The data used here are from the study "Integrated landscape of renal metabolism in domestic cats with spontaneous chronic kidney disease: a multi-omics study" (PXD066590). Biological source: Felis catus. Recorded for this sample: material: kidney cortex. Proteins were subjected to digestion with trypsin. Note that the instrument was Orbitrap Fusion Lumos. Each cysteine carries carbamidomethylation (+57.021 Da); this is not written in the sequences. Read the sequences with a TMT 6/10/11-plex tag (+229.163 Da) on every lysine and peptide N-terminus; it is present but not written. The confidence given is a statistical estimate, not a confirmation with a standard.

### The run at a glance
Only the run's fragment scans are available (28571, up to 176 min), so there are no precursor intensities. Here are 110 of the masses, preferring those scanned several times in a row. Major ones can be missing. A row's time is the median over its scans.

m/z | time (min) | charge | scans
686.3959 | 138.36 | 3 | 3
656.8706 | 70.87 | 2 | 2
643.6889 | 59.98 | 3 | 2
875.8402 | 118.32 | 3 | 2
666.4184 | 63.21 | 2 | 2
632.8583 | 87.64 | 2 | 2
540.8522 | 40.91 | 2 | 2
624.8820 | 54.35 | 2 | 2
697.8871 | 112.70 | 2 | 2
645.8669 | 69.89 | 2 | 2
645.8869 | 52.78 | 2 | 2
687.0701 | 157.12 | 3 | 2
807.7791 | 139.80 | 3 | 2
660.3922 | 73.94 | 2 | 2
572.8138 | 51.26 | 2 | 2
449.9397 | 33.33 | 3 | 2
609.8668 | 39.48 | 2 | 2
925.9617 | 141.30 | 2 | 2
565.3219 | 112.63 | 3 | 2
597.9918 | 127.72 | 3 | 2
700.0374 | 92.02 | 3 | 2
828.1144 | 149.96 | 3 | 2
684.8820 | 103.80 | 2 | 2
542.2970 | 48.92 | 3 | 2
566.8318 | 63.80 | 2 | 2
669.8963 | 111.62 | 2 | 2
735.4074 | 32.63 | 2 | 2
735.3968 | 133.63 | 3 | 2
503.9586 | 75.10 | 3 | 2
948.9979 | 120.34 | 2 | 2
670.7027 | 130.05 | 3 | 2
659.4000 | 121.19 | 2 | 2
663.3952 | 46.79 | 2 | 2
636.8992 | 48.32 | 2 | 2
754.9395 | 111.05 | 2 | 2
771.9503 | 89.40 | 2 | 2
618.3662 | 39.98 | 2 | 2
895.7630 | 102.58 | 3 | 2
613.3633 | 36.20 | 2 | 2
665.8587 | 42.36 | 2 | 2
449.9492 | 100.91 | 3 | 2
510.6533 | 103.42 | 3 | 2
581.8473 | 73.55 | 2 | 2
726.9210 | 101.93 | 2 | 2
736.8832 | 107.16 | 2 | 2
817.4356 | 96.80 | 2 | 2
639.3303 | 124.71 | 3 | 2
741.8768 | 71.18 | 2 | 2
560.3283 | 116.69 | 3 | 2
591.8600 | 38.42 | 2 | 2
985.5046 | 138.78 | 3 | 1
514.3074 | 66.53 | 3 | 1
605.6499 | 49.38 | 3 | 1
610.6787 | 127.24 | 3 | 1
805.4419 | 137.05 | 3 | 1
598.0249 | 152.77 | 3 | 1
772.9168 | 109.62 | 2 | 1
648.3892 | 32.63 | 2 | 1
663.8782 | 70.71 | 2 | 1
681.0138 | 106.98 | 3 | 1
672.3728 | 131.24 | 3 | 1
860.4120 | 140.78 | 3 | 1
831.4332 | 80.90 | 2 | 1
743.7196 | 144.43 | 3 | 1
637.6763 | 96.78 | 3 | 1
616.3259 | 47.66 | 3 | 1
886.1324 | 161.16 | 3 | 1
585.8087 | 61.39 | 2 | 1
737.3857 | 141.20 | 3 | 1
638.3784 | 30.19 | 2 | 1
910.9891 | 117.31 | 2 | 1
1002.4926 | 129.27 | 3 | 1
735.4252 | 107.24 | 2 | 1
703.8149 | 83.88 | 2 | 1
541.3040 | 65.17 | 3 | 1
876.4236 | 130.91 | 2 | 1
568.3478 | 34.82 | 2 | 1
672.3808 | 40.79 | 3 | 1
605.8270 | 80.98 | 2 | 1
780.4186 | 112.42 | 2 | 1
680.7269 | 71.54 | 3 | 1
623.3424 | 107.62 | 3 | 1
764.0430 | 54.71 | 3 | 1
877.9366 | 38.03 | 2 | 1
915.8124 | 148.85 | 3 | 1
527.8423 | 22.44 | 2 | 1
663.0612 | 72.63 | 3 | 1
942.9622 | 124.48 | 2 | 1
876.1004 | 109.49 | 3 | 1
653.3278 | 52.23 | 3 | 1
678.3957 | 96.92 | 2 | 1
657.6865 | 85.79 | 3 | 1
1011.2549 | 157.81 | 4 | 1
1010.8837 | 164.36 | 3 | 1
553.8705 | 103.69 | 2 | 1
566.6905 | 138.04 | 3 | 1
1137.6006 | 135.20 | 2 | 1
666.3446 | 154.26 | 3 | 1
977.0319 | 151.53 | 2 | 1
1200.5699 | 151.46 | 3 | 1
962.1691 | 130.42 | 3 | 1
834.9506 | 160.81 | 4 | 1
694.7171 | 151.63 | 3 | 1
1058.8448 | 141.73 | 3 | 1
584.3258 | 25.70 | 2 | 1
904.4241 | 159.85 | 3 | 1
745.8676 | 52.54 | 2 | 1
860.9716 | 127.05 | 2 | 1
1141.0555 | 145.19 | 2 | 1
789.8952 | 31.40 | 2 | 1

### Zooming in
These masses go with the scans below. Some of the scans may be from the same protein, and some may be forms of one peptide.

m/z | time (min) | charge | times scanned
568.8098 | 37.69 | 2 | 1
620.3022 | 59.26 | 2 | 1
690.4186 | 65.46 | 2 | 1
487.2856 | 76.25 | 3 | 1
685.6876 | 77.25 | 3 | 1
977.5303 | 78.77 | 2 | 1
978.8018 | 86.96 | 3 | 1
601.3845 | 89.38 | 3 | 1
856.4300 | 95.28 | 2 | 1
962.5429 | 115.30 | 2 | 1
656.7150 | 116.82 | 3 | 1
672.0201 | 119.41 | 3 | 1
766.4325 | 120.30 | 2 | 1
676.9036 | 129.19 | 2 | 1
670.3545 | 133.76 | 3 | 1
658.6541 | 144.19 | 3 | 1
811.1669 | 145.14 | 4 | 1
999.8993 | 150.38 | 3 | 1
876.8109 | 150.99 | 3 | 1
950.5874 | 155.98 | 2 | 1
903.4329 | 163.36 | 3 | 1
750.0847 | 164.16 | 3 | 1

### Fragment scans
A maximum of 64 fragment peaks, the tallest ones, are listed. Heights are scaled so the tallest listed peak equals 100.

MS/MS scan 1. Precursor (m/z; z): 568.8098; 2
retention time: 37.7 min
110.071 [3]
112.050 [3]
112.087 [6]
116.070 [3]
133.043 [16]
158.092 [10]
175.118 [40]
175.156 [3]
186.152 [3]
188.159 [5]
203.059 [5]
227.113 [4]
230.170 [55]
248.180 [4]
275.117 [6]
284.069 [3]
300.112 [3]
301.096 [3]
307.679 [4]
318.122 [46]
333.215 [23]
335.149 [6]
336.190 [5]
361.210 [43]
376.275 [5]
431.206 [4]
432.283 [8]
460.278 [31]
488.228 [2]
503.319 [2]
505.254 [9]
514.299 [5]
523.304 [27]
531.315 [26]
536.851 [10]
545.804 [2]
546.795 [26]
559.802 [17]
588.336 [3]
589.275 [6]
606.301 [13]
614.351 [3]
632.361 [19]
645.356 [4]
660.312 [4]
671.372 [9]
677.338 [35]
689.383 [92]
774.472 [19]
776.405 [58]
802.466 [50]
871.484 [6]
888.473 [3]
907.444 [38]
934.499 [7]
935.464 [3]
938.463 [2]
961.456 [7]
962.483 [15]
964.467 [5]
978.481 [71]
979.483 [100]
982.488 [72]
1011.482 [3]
Candidates:
1. MVATGICR | secure, 99%
Matched peaks: imm(R-NH3) (112.087), imm(C(cam)) (133.043), y1-NH3+ (158.092), y1+ (175.118), cleaved tag (230.170), y2-NH3+ (318.122), a1+ (333.215), y2+ (335.149), b1+ (361.210), y3-NH3+ (431.206), a2+ (432.283), b2+ (460.278), y4-NH3+ (488.228), a3+ (503.319), y4+ (505.254), b3+ (531.315), p-H2O++ (559.802), y5-NH3+ (589.275), y5+ (606.301), b4-H2O+ (614.351), b4+ (632.361), y6-NH3+ (660.312), b5-H2O+ (671.372), y6+ (677.338), b5+ (689.383), a6+ (774.472), y7+ (776.405), b6+ (802.466)

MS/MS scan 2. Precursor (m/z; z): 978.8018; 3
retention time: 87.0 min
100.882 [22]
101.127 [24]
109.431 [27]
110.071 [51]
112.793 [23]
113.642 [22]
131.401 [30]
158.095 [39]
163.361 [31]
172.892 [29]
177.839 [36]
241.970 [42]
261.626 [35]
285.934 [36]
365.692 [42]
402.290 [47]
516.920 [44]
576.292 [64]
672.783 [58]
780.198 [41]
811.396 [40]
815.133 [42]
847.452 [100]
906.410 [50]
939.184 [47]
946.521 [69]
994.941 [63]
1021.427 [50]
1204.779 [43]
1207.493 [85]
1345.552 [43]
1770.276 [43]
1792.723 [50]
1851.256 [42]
Candidates:
1. SIM[Oxidation]AAAGVPVVEGYHGEDQSDQCLR | probable, 90%
Matched peaks: imm(H) (110.071), a2+ (402.290), y4+ (576.292), y11++ (672.783), b7+ (847.452), y7+ (906.410), b8+ (946.521), y17++ (994.941), y8+ (1021.427), y10+ (1207.493)

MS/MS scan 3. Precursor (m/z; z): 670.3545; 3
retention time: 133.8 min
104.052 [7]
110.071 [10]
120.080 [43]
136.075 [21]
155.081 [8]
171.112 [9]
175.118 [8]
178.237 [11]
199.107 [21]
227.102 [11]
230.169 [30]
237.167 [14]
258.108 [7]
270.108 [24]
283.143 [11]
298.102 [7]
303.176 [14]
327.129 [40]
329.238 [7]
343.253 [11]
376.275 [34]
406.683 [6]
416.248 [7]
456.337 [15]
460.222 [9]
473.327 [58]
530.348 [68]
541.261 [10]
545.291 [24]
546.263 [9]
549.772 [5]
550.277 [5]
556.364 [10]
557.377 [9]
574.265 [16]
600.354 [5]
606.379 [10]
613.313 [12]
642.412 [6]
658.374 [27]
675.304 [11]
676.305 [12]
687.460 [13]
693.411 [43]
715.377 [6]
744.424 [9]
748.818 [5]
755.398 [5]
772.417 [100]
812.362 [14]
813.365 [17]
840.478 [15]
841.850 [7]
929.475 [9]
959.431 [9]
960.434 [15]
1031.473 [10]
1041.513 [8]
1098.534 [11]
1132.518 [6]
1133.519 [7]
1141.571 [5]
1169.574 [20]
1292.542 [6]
Candidates:
1. WELNPGDGAFYGPK | secure, 99%
Matched peaks: imm(F) (120.080), imm(Y) (136.075), int(PG) (155.081), cleaved tag (230.169), y2++ (237.167), int(PGD) (270.108), int(PGDG) (327.129), y1+ (376.275), b1+ (416.248), y2+ (473.327), y3+ (530.348), b2+ (545.291), b3+ (658.374), y4+ (693.411), a4+ (744.424), b4+ (772.417), y5+ (840.478), b7+ (1041.513), b8+ (1098.534), b9+ (1169.574)

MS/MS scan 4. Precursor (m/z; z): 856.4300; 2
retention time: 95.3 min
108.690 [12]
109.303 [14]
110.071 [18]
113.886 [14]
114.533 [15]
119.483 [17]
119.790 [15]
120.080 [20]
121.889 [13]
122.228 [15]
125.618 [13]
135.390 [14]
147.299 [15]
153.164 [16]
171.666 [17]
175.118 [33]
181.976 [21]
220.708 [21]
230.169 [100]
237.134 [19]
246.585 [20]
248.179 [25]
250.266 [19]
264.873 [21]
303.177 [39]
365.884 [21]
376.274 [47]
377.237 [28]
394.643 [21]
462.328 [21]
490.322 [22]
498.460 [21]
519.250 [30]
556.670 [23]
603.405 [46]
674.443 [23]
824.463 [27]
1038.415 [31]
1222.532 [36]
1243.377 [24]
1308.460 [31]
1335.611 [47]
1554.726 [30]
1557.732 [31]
Candidates:
1. FLLACETESEQR | secure, 99%
Matched peaks: imm(F) (120.080), y1+ (175.118), cleaved tag (230.169), y2+ (303.177), b1+ (377.237), a2+ (462.328), b2+ (490.322), y4+ (519.250), b3+ (603.405), b4+ (674.443), y8+ (1038.415), y10+ (1222.532), y11+ (1335.611)

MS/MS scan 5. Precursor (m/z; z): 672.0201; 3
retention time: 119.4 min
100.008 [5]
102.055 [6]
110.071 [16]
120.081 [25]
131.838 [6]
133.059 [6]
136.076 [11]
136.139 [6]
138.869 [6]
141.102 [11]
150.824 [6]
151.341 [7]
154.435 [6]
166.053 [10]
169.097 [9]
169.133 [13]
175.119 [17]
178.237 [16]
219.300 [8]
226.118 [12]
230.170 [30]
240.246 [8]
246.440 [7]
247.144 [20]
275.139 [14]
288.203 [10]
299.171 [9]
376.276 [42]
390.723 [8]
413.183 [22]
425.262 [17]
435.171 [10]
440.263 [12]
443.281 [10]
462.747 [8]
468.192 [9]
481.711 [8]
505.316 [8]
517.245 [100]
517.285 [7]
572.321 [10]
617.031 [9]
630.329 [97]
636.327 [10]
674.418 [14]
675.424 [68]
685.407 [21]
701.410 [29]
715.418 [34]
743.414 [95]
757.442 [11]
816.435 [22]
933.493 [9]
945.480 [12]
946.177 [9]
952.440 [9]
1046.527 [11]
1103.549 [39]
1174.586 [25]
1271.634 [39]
Candidates:
1. GDDLLPAGTEDYIHIR | secure, 99%
Matched peaks: imm(E) (102.055), imm(H) (110.071), imm(Y) (136.076), int(PA-CO) (141.102), int(PA) (169.097), y1+ (175.119), int(PAG) (226.118), cleaved tag (230.170), y2+ (288.203), y3+ (425.262), b3+ (517.245), b4+ (630.329), y11++ (636.327), y5+ (701.410), a5+ (715.418), b5+ (743.414), y6+ (816.435), y7+ (945.480), y8+ (1046.527), y9+ (1103.549), y10+ (1174.586), y11+ (1271.634)

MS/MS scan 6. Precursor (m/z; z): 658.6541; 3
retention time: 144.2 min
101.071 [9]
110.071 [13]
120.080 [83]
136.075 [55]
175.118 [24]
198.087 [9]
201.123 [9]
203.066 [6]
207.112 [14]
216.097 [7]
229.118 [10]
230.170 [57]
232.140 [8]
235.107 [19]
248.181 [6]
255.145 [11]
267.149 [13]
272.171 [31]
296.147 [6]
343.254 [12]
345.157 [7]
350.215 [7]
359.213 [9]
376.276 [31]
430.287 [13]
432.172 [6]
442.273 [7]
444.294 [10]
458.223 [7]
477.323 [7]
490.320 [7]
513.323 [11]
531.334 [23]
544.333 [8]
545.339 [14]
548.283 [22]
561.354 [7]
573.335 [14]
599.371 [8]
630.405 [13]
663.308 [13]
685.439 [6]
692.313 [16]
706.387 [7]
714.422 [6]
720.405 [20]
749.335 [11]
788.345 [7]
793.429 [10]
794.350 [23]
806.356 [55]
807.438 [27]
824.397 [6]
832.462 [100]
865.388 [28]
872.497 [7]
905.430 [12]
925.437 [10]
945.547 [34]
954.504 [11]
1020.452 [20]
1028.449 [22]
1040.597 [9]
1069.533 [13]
Candidates:
1. EMSDGGVDFSFEVIGR | secure, 99%
Matched peaks: imm(F) (120.080), y1+ (175.118), cleaved tag (230.170), y2+ (232.140), b1+ (359.213), y4+ (444.294), y5+ (573.335), b4+ (692.313), y6+ (720.405), b5+ (749.335), b6-H2O+ (788.345), b6+ (806.356), y7+ (807.438), b7+ (905.430), y8+ (954.504), b8+ (1020.452), y9+ (1069.533)

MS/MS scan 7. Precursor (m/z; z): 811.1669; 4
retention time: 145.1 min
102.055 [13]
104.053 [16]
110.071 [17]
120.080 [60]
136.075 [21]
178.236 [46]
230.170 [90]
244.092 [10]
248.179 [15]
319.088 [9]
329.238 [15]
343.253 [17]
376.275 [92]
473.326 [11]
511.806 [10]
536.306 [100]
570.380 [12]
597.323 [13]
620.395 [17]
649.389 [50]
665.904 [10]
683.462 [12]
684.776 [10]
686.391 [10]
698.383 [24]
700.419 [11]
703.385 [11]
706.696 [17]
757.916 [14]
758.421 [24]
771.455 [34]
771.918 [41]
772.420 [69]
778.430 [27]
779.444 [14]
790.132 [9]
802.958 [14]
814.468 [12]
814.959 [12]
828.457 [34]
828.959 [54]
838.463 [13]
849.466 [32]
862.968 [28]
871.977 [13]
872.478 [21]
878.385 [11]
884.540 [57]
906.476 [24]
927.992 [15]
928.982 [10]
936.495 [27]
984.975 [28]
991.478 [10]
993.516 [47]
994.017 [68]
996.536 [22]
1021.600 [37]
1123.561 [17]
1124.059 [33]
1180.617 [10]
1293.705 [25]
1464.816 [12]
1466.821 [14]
Candidates:
1. ISAAQAIHPGYGFLSENMEFAELCK | secure, 99%
Matched peaks: imm(E) (102.055), imm(M) (104.053), imm(H) (110.071), imm(F) (120.080), imm(Y) (136.075), cleaved tag (230.170), int(EN) (244.092), b1+ (343.253), y1+ (376.275), a3+ (473.326), y2+ (536.306), y3+ (649.389), b12++ (698.383), b5+ (700.419), b6+ (771.455), b13++ (771.918), b13++ M+1 (772.420), y4+ (778.430), b14++ (828.457), b14++ M+1 (828.959), y5+ (849.466), b15-H2O++ (862.968), b15++ (871.977), b15++ M+1 (872.478), b7+ (884.540), b16++ (936.495), b17++ (993.516), b17++ M+1 (994.017), y6+ (996.536), b8+ (1021.600), b19++ (1123.561), b19++ M+1 (1124.059)

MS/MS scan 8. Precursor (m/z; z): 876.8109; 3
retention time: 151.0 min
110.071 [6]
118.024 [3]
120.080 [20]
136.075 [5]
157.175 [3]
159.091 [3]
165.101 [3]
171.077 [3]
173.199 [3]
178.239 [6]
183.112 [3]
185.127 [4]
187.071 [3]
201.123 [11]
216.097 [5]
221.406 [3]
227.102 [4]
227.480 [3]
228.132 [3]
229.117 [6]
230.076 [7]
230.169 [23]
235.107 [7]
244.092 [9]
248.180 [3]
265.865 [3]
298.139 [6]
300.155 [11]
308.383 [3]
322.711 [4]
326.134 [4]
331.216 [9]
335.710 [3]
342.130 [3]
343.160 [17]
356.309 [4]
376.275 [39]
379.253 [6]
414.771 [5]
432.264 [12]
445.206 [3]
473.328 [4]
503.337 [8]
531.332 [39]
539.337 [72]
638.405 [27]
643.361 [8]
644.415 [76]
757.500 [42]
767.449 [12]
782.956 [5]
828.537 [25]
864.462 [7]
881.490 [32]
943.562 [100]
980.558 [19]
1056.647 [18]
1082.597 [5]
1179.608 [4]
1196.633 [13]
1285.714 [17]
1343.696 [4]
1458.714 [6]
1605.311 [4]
Candidates:
1. TTVLLADINDFN[Deamidated]TVNEVYK | favoured, 65%
Matched peaks: imm(F) (120.080), imm(Y) (136.075), int(TV-H2O) (183.112), int(LA) (185.127), int(AD) (187.071), int(TV) (201.123), int(NE-CO) (216.097), int(IN) (228.132), int(DI) (229.117), int(ND) (230.076), cleaved tag (230.169), int(NE) (244.092), int(LAD) (300.155), b1+ (331.216), int(DIN) (343.160), y1+ (376.275), b2+ (432.264), a3+ (503.337), b3+ (531.332), y2+ (539.337), y3+ (638.405), b4+ (644.415), b5+ (757.500), y4+ (767.449), b6+ (828.537), y5-NH3+ (864.462), y5+ (881.490), b7+ (943.562), y6+ (980.558), b8+ (1056.647), y8-NH3+ (1179.608), y8+ (1196.633), b10+ (1285.714), y9+ (1343.696), y10+ (1458.714)

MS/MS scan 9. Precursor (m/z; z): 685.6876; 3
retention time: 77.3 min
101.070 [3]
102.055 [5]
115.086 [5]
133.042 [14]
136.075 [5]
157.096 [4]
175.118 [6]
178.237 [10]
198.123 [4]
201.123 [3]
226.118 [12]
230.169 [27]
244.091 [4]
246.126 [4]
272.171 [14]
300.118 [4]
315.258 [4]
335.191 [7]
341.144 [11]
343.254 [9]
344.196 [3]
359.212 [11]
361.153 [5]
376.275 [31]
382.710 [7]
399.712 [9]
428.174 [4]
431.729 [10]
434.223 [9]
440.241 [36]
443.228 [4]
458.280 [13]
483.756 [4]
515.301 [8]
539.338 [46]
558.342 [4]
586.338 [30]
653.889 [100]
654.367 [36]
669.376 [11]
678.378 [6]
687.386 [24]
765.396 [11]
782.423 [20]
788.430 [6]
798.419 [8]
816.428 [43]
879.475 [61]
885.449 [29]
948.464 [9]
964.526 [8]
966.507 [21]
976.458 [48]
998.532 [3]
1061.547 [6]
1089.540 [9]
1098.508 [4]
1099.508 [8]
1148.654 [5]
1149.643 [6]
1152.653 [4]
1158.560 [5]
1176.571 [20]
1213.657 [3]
Candidates:
1. EVGATECISPQDYK | secure, 99%
Matched peaks: imm(Q) (101.070), imm(E) (102.055), imm(C(cam)) (133.042), imm(Y) (136.075), int(VG) (157.096), int(PQ-CO) (198.123), int(IS) (201.123), int(PQ) (226.118), cleaved tag (230.169), int(QD) (244.091), int(PQD) (341.144), b1+ (359.212), int(CIS) (361.153), y1+ (376.275), y4-H2O++ (382.710), int(SPQD) (428.174), y5-NH3++ (431.729), y5++ (440.241), b2+ (458.280), y6++ (483.756), b3+ (515.301), y2+ (539.338), a4+ (558.342), b4+ (586.338), y3+ (654.367), b5-H2O+ (669.376), b5+ (687.386), y4-NH3+ (765.396), y4+ (782.423), a6+ (788.430), b6-H2O+ (798.419), b6+ (816.428), y5+ (879.475), a7+ (948.464), y6+ (966.507), b7+ (976.458), a8+ (1061.547), b8+ (1089.540), b9-H2O+ (1158.560), b9+ (1176.571)

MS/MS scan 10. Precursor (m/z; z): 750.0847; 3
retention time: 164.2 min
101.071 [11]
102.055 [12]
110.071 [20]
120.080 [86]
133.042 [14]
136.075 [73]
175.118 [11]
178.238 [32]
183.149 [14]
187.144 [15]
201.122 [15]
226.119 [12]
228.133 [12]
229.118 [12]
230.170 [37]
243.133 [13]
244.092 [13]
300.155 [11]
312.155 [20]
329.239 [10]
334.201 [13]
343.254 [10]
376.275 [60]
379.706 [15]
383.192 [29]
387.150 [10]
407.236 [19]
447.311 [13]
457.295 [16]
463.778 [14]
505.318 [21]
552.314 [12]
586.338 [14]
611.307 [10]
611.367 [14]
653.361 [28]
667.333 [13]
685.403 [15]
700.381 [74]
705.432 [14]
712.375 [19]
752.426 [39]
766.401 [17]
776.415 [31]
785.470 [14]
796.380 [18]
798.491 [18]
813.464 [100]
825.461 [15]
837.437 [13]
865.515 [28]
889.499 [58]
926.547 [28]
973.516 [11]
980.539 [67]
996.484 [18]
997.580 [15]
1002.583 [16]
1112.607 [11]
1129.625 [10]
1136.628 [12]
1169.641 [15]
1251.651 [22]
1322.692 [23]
Candidates:
1. VQENLLAN[Deamidated]GVDLVTYITR | secure, 99%
Matched peaks: imm(Q) (101.071), imm(E) (102.055), imm(Y) (136.075), y1+ (175.118), int(VT) (201.122), int(NL) (228.133), int(DL) (229.118), cleaved tag (230.170), int(EN) (244.092), int(LAN[Deamidated]) (300.155), b1+ (329.239), int(N[Deamidated]GVD) (387.150), b2+ (457.295), y4+ (552.314), b3+ (586.338), y5+ (653.361), b4+ (700.381), y6+ (752.426), a5+ (785.470), b5+ (813.464), y7+ (865.515), b6+ (926.547), y8+ (980.539), b7+ (997.580), b8+ (1112.607), y10+ (1136.628), b9+ (1169.641), y11+ (1251.651), y12+ (1322.692)

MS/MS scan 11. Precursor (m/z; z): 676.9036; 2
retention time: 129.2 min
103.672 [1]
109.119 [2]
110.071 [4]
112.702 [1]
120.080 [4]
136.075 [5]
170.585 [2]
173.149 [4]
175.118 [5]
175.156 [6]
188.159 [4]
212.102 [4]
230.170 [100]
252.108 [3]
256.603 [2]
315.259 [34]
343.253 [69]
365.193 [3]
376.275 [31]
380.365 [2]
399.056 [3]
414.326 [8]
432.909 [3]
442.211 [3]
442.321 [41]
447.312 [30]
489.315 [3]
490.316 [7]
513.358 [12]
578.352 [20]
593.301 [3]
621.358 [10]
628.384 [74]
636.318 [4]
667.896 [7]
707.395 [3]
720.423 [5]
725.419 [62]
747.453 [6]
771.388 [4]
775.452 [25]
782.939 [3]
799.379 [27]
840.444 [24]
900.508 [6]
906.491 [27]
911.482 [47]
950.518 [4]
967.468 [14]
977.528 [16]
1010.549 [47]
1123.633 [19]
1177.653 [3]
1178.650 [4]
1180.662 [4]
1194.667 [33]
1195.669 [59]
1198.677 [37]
Candidates:
1. LVADFMAK | secure, 99%
Matched peaks: imm(F) (120.080), cleaved tag (230.170), a1+ (315.259), b1+ (343.253), y1+ (376.275), a2+ (414.326), b2+ (442.321), y2+ (447.312), b3+ (513.358), y3+ (578.352), b4+ (628.384), p-H2O++ (667.896), y4+ (725.419), a5+ (747.453), b5+ (775.452), y5+ (840.444), b6+ (906.491), y6+ (911.482), b7+ (977.528), y7+ (1010.549)

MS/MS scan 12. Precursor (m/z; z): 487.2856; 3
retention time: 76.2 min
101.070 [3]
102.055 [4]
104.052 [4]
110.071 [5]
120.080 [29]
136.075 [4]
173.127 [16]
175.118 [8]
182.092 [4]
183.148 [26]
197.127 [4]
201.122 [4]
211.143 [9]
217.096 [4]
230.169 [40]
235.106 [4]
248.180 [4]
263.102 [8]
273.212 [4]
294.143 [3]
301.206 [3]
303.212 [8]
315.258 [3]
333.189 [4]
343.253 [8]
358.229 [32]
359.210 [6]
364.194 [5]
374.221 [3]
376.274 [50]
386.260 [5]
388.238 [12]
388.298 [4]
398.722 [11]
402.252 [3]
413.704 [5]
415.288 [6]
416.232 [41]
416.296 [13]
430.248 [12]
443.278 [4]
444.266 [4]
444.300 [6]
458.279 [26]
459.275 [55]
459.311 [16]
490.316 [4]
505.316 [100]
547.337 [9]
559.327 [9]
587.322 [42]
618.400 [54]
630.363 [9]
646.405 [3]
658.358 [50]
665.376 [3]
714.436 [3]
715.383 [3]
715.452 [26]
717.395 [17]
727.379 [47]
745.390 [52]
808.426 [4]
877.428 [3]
Candidates:
1. IDEASPLEK | secure, 99%
Matched peaks: imm(E) (102.055), int(PL-CO) (183.148), int(PL) (211.143), cleaved tag (230.169), a1+ (315.258), b1+ (343.253), y4++ (358.229), y1+ (376.274), b2+ (458.279), y2+ (505.316), a3+ (559.327), b3+ (587.322), y3+ (618.400), a4+ (630.363), b4+ (658.358), y4+ (715.452), a5+ (717.395), b5-H2O+ (727.379), b5+ (745.390)

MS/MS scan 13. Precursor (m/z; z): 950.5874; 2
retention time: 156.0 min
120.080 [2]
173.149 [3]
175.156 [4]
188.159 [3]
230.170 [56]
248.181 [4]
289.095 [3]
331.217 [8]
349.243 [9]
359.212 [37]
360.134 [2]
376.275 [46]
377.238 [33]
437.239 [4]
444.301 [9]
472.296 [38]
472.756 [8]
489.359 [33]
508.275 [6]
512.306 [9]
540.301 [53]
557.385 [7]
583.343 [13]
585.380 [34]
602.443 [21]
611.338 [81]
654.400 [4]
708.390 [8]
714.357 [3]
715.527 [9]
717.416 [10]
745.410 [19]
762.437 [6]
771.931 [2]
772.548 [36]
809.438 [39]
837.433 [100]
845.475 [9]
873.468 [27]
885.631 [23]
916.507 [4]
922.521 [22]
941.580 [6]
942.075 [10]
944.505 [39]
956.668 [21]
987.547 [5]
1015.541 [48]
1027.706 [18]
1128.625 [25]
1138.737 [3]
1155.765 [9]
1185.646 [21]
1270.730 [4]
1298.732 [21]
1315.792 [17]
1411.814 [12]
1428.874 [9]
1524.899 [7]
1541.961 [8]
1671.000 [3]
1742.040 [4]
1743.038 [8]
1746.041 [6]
Candidates:
1. ELLCQAALGLILK | secure, 99%
Matched peaks: cleaved tag (230.170), int(CQ) (289.095), a1+ (331.217), b1+ (359.212), int(CQA) (360.134), y1+ (376.275), a2+ (444.301), b2+ (472.296), y2+ (489.359), a3+ (557.385), b3+ (585.380), y3+ (602.443), y4+ (715.527), a4+ (717.416), b4+ (745.410), y5+ (772.548), a5+ (845.475), b5+ (873.468), y6+ (885.631), a6+ (916.507), p-H2O++ (941.580), p-NH3++ (942.075), b6+ (944.505), y7+ (956.668), a7+ (987.547), b7+ (1015.541), y8+ (1027.706), b8+ (1128.625), y9-NH3+ (1138.737), y9+ (1155.765), b9+ (1185.646), a10+ (1270.730), b10+ (1298.732), y10+ (1315.792), b11+ (1411.814), y11+ (1428.874), b12+ (1524.899), y12+ (1541.961)

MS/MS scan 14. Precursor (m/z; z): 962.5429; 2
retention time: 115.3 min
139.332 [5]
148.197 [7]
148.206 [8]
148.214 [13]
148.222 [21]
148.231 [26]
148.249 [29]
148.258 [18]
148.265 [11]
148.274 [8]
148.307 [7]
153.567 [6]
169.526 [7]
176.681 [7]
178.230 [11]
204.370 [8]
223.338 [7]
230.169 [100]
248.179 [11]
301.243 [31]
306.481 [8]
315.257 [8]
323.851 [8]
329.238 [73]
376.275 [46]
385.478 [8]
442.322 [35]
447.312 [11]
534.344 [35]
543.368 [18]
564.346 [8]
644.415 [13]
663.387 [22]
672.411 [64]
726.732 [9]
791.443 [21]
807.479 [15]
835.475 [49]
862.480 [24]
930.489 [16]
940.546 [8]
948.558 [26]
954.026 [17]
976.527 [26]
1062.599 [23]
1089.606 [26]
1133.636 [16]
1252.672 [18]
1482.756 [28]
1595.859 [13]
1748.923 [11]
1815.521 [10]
Candidates:
1. VITEYLNAQESAK | secure, 99%
Matched peaks: cleaved tag (230.169), a1+ (301.243), b1+ (329.238), y1+ (376.275), b2+ (442.322), y2+ (447.312), y3+ (534.344), b3+ (543.368), a4+ (644.415), y4+ (663.387), b4+ (672.411), y5+ (791.443), a5+ (807.479), b5+ (835.475), y6+ (862.480), b6+ (948.558), p-NH3++ (954.026), y7+ (976.527), b7+ (1062.599), y8+ (1089.606), b8+ (1133.636), y9+ (1252.672), y11+ (1482.756)

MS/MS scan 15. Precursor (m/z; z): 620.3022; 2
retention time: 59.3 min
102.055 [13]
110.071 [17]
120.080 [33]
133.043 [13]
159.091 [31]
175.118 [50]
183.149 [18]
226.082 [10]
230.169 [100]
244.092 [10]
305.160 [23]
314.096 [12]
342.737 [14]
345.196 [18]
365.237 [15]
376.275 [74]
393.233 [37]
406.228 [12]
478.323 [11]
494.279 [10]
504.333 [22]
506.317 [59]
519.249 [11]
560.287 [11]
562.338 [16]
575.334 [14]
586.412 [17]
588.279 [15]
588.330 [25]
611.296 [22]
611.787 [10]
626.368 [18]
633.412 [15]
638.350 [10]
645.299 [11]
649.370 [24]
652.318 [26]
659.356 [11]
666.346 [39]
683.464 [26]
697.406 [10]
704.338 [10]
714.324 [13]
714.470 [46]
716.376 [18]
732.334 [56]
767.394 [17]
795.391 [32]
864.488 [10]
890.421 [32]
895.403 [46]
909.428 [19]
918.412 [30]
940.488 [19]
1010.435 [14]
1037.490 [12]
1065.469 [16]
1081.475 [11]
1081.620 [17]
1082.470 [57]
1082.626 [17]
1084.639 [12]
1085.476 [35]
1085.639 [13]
Candidates:
1. DNEGSWFR | secure, 99%
Matched peaks: imm(E) (102.055), imm(F) (120.080), imm(W) (159.091), y1+ (175.118), cleaved tag (230.169), y2-NH3+ (305.160), b1+ (345.196), a3+ (560.287), b3+ (588.279), p-H2O++ (611.296), p-NH3++ (611.787), b4+ (645.299), y5+ (652.318), a5+ (704.338), b5-H2O+ (714.324), b5+ (732.334), a6+ (890.421), y7+ (895.403), b6+ (918.412)

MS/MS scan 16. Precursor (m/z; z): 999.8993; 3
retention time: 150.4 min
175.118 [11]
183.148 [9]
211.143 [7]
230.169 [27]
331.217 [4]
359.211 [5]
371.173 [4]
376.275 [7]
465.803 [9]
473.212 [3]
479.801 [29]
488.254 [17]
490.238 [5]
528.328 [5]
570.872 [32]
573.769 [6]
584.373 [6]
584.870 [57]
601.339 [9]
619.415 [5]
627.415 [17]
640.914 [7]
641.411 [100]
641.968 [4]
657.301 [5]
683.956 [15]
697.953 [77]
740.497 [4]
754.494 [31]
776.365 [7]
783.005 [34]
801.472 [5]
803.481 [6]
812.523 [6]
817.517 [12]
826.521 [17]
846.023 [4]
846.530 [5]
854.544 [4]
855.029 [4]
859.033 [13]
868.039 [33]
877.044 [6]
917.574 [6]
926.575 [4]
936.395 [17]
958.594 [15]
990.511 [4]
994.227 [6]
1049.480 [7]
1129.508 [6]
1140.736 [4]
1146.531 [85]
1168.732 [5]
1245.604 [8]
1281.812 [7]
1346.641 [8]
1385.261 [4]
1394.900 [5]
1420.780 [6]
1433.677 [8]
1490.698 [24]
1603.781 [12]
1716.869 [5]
Candidates:
1. EEIKPILLLGSTVPLCSAQWER | secure, 99%
Matched peaks: y1+ (175.118), int(PI-CO) (183.148), int(PI) (211.143), cleaved tag (230.169), a1+ (331.217), b1+ (359.211), int(PLC) (371.173), y3-NH3+ (473.212), b4++ (479.801), b2+ (488.254), y3+ (490.238), b5++ (528.328), y9++ (573.769), b6++ (584.870), b3+ (601.339), b7++ (641.411), int(PLCSAQ) (657.301), b8++ (697.953), b9++ (754.494), y6+ (776.365), b10++ (783.005), b11-H2O++ (817.517), b11++ (826.521), b12-H2O++ (868.039), b12++ (877.044), b13-H2O++ (917.574), b13++ (926.575), y7+ (936.395), b4+ (958.594), p-NH3+++ (994.227), y8+ (1049.480), y9-NH3+ (1129.508), a6+ (1140.736), y9+ (1146.531), b6+ (1168.732), y10+ (1245.604), b7+ (1281.812), y11+ (1346.641), b8+ (1394.900), y12+ (1433.677), y13+ (1490.698), y14+ (1603.781), y15+ (1716.869)

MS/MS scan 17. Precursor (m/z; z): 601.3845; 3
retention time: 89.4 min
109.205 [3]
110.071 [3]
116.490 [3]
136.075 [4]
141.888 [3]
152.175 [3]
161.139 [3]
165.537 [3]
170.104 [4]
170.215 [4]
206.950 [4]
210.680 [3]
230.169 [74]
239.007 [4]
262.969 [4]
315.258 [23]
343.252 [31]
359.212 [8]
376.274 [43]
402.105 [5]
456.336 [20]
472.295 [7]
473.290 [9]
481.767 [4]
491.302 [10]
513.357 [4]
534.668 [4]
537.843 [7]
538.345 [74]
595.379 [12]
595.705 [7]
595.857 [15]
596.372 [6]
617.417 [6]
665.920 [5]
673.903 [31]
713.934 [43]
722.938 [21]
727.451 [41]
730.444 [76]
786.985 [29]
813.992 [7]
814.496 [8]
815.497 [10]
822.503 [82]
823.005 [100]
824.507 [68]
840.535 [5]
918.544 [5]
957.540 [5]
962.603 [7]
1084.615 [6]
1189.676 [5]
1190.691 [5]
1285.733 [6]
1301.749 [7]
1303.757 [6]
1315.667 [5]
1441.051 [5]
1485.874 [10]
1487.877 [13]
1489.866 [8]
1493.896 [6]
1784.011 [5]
Candidates:
1. IIGVDINKDK | secure, 99%
Matched peaks: cleaved tag (230.169), a1+ (315.258), b1+ (343.252), y1+ (376.274), b2+ (456.336), y2-H2O+ (473.290), y2+ (491.302), b3+ (513.357), y5++ (538.345), p-H2O+++ (595.379), p-NH3+++ (595.705), y6++ (595.857), y8++ (673.903), b9++ (713.934), b5+ (727.451), y9++ (730.444), b6+ (840.535), y4+ (962.603)

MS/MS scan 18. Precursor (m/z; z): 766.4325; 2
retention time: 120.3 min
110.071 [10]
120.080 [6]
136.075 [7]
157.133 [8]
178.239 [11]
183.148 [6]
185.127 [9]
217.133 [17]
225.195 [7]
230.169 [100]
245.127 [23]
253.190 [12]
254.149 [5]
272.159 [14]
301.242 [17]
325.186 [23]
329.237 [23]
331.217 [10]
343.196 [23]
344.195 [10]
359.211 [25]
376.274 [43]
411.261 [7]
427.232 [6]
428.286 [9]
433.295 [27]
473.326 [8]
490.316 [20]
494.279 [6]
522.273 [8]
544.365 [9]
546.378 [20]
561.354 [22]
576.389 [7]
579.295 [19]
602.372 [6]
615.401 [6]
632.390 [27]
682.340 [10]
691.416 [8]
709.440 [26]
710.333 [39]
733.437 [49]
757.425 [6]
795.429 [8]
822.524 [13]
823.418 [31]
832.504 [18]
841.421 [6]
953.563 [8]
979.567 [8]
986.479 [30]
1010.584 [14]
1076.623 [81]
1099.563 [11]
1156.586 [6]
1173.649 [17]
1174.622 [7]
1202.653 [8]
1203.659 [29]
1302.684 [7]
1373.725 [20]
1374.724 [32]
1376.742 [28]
Candidates:
1. EYGMIYLGK | secure, 99%
Matched peaks: imm(Y) (136.075), cleaved tag (230.169), a1+ (331.217), b1+ (359.211), y1+ (376.274), y2+ (433.295), a2+ (494.279), b2+ (522.273), y3+ (546.378), b3+ (579.295), a4+ (682.340), y4+ (709.440), b4+ (710.333), p-H2O++ (757.425), y5+ (822.524), b5+ (823.418), y6+ (953.563), b6+ (986.479), y7+ (1010.584), b7+ (1099.563), b8+ (1156.586), y8+ (1173.649)

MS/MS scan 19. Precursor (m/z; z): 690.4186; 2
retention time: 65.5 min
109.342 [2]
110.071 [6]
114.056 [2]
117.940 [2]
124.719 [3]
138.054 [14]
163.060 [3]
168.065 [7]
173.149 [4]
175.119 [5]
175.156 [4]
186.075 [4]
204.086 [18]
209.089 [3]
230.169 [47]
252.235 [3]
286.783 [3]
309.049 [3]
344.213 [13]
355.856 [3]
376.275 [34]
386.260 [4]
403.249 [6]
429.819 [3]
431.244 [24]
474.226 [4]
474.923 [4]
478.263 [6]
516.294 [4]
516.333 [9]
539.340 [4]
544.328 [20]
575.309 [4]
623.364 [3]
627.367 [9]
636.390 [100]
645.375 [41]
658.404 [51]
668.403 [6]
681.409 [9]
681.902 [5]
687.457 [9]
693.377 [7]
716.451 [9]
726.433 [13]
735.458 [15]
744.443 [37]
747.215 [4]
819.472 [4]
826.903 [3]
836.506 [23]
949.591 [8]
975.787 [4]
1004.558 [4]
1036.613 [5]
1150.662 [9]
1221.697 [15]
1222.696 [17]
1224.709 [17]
Candidates:
1. NSITVPYK | secure, 99%
Matched peaks: cleaved tag (230.169), b1+ (344.213), y1+ (376.275), a2+ (403.249), b2+ (431.244), a3+ (516.333), y2+ (539.340), b3+ (544.328), b4-H2O+ (627.367), y3+ (636.390), b4+ (645.375), p-H2O++ (681.409), p-NH3++ (681.902), a5+ (716.451), b5-H2O+ (726.433), y4+ (735.458), b5+ (744.443), y5-NH3+ (819.472), y5+ (836.506), y6+ (949.591), b7+ (1004.558), y7+ (1036.613)

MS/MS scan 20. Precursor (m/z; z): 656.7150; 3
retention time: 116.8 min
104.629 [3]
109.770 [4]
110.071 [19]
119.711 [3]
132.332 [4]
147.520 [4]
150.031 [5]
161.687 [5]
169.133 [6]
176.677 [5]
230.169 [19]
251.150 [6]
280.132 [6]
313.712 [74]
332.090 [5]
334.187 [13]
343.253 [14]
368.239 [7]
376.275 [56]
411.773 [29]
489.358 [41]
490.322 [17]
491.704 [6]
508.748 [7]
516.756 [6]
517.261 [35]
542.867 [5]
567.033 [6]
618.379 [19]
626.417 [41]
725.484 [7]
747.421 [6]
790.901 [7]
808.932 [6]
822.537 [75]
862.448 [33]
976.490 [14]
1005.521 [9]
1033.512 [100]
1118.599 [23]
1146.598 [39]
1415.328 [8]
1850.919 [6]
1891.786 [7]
Candidates: unassigned

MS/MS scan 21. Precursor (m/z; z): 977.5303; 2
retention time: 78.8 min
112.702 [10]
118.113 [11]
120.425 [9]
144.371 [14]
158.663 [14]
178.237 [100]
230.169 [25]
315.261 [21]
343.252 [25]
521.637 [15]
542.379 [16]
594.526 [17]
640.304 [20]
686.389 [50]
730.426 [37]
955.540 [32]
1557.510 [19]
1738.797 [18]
Candidates:
1. ILDDPSEPQPGEAK | probable, 90%
Matched peaks: cleaved tag (230.169), a1+ (315.261), b1+ (343.252), b4+ (686.389), y5+ (730.426), y7+ (955.540)

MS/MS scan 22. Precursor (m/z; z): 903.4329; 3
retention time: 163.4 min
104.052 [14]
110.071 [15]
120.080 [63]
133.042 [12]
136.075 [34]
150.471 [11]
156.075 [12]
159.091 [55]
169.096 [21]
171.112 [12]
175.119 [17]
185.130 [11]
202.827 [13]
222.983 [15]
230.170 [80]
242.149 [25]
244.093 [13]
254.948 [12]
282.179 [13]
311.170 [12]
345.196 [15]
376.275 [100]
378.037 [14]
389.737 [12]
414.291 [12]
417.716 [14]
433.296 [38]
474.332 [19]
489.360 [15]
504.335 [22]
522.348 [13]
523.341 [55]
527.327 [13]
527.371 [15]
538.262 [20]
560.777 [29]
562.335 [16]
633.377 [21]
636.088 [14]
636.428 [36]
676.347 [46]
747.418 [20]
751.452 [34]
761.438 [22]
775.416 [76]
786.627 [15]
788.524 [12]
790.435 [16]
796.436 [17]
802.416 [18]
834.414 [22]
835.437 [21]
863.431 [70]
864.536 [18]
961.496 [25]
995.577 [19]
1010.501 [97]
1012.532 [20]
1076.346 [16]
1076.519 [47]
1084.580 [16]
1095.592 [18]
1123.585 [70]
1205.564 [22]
Candidates:
1. FSPDVWDETCSCMLDIFK | secure, 99%
Matched peaks: imm(M) (104.052), imm(F) (120.080), imm(C(cam)) (133.042), imm(W) (159.091), cleaved tag (230.170), y1+ (376.275), y2+ (523.341), y3+ (636.428), b4+ (676.347), a5+ (747.418), y4+ (751.452), b5+ (775.416), y5+ (864.536), b6+ (961.496), y6+ (995.577), b7+ (1076.519), b8+ (1205.564)

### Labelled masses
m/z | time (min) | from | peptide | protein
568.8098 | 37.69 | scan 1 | MVATGICR | ADH1C
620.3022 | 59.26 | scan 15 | DNEGSWFR | NIPSNAP1
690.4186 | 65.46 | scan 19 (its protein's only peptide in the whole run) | NSITVPYK | PURA (rests on one peptide)
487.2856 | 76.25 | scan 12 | IDEASPLEK | ADH1C
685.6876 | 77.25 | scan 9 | EVGATECISPQDYK | ADH1C
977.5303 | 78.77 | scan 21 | ILDDPSEPQPGEAK | Carnitine palmitoyltransferase 1A (A0ABI8ASE5)
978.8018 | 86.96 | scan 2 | SIM[Oxidation]AAAGVPVVEGYHGEDQSDQCLR | MCCC1
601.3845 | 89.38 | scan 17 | IIGVDINKDK | ADH1C
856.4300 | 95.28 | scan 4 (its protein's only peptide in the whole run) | FLLACETESEQR | ADAP1 (rests on one peptide)
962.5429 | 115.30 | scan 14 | VITEYLNAQESAK | SND1
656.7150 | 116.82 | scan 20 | unassigned | -
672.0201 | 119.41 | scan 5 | GDDLLPAGTEDYIHIR | EIF1
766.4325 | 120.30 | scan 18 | EYGMIYLGK | SND1
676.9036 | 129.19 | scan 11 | LVADFMAK | ADH1C
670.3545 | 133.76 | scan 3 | WELNPGDGAFYGPK | TARS1
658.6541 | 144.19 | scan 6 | EMSDGGVDFSFEVIGR | ADH1C
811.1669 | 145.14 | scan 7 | ISAAQAIHPGYGFLSENMEFAELCK | MCCC1
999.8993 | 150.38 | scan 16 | EEIKPILLLGSTVPLCSAQWER | Carnitine palmitoyltransferase 1A (A0ABI8ASE5)
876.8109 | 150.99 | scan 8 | TTVLLADINDFN[Deamidated]TVNEVYK (uncertain) | 2-iminobutanoate/2-iminopropanoate deaminase (A0ABI7YKF6), if the peptide is right
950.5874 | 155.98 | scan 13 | ELLCQAALGLILK | MCCC1
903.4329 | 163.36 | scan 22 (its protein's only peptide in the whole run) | FSPDVWDETCSCMLDIFK | ARFGEF2 (rests on one peptide)
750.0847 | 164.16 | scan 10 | VQENLLAN[Deamidated]GVDLVTYITR | ATP6V1C1

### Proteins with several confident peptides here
- Scans 1, 6, 9, 11, 12 and 17: 6 peptides of alcohol dehydrogenase (ADH1C, A0ABI7ZWV5). These scans cover residues 41-48, 161-169, 220-229, 235-248, 257-272 and 332-339 of its 375 residues.
- Scans 2, 7 and 13: 3 peptides of Methylcrotonoyl-CoA carboxylase 1 (MCCC1, A0ABI7YYC7). These scans cover residues 119-143, 168-192 and 506-518 of its 725 residues.
- Scans 14 and 18: 2 peptides of Staphylococcal nuclease domain-containing protein (SND1, A0ABI7WSD9). These scans cover residues 108-116 and 874-886 of its 910 residues.
- Scans 16 and 21: 2 peptides of Carnitine palmitoyltransferase 1A (A0ABI8ASE5). These scans cover residues 371-392 and 448-461 of its 855 residues.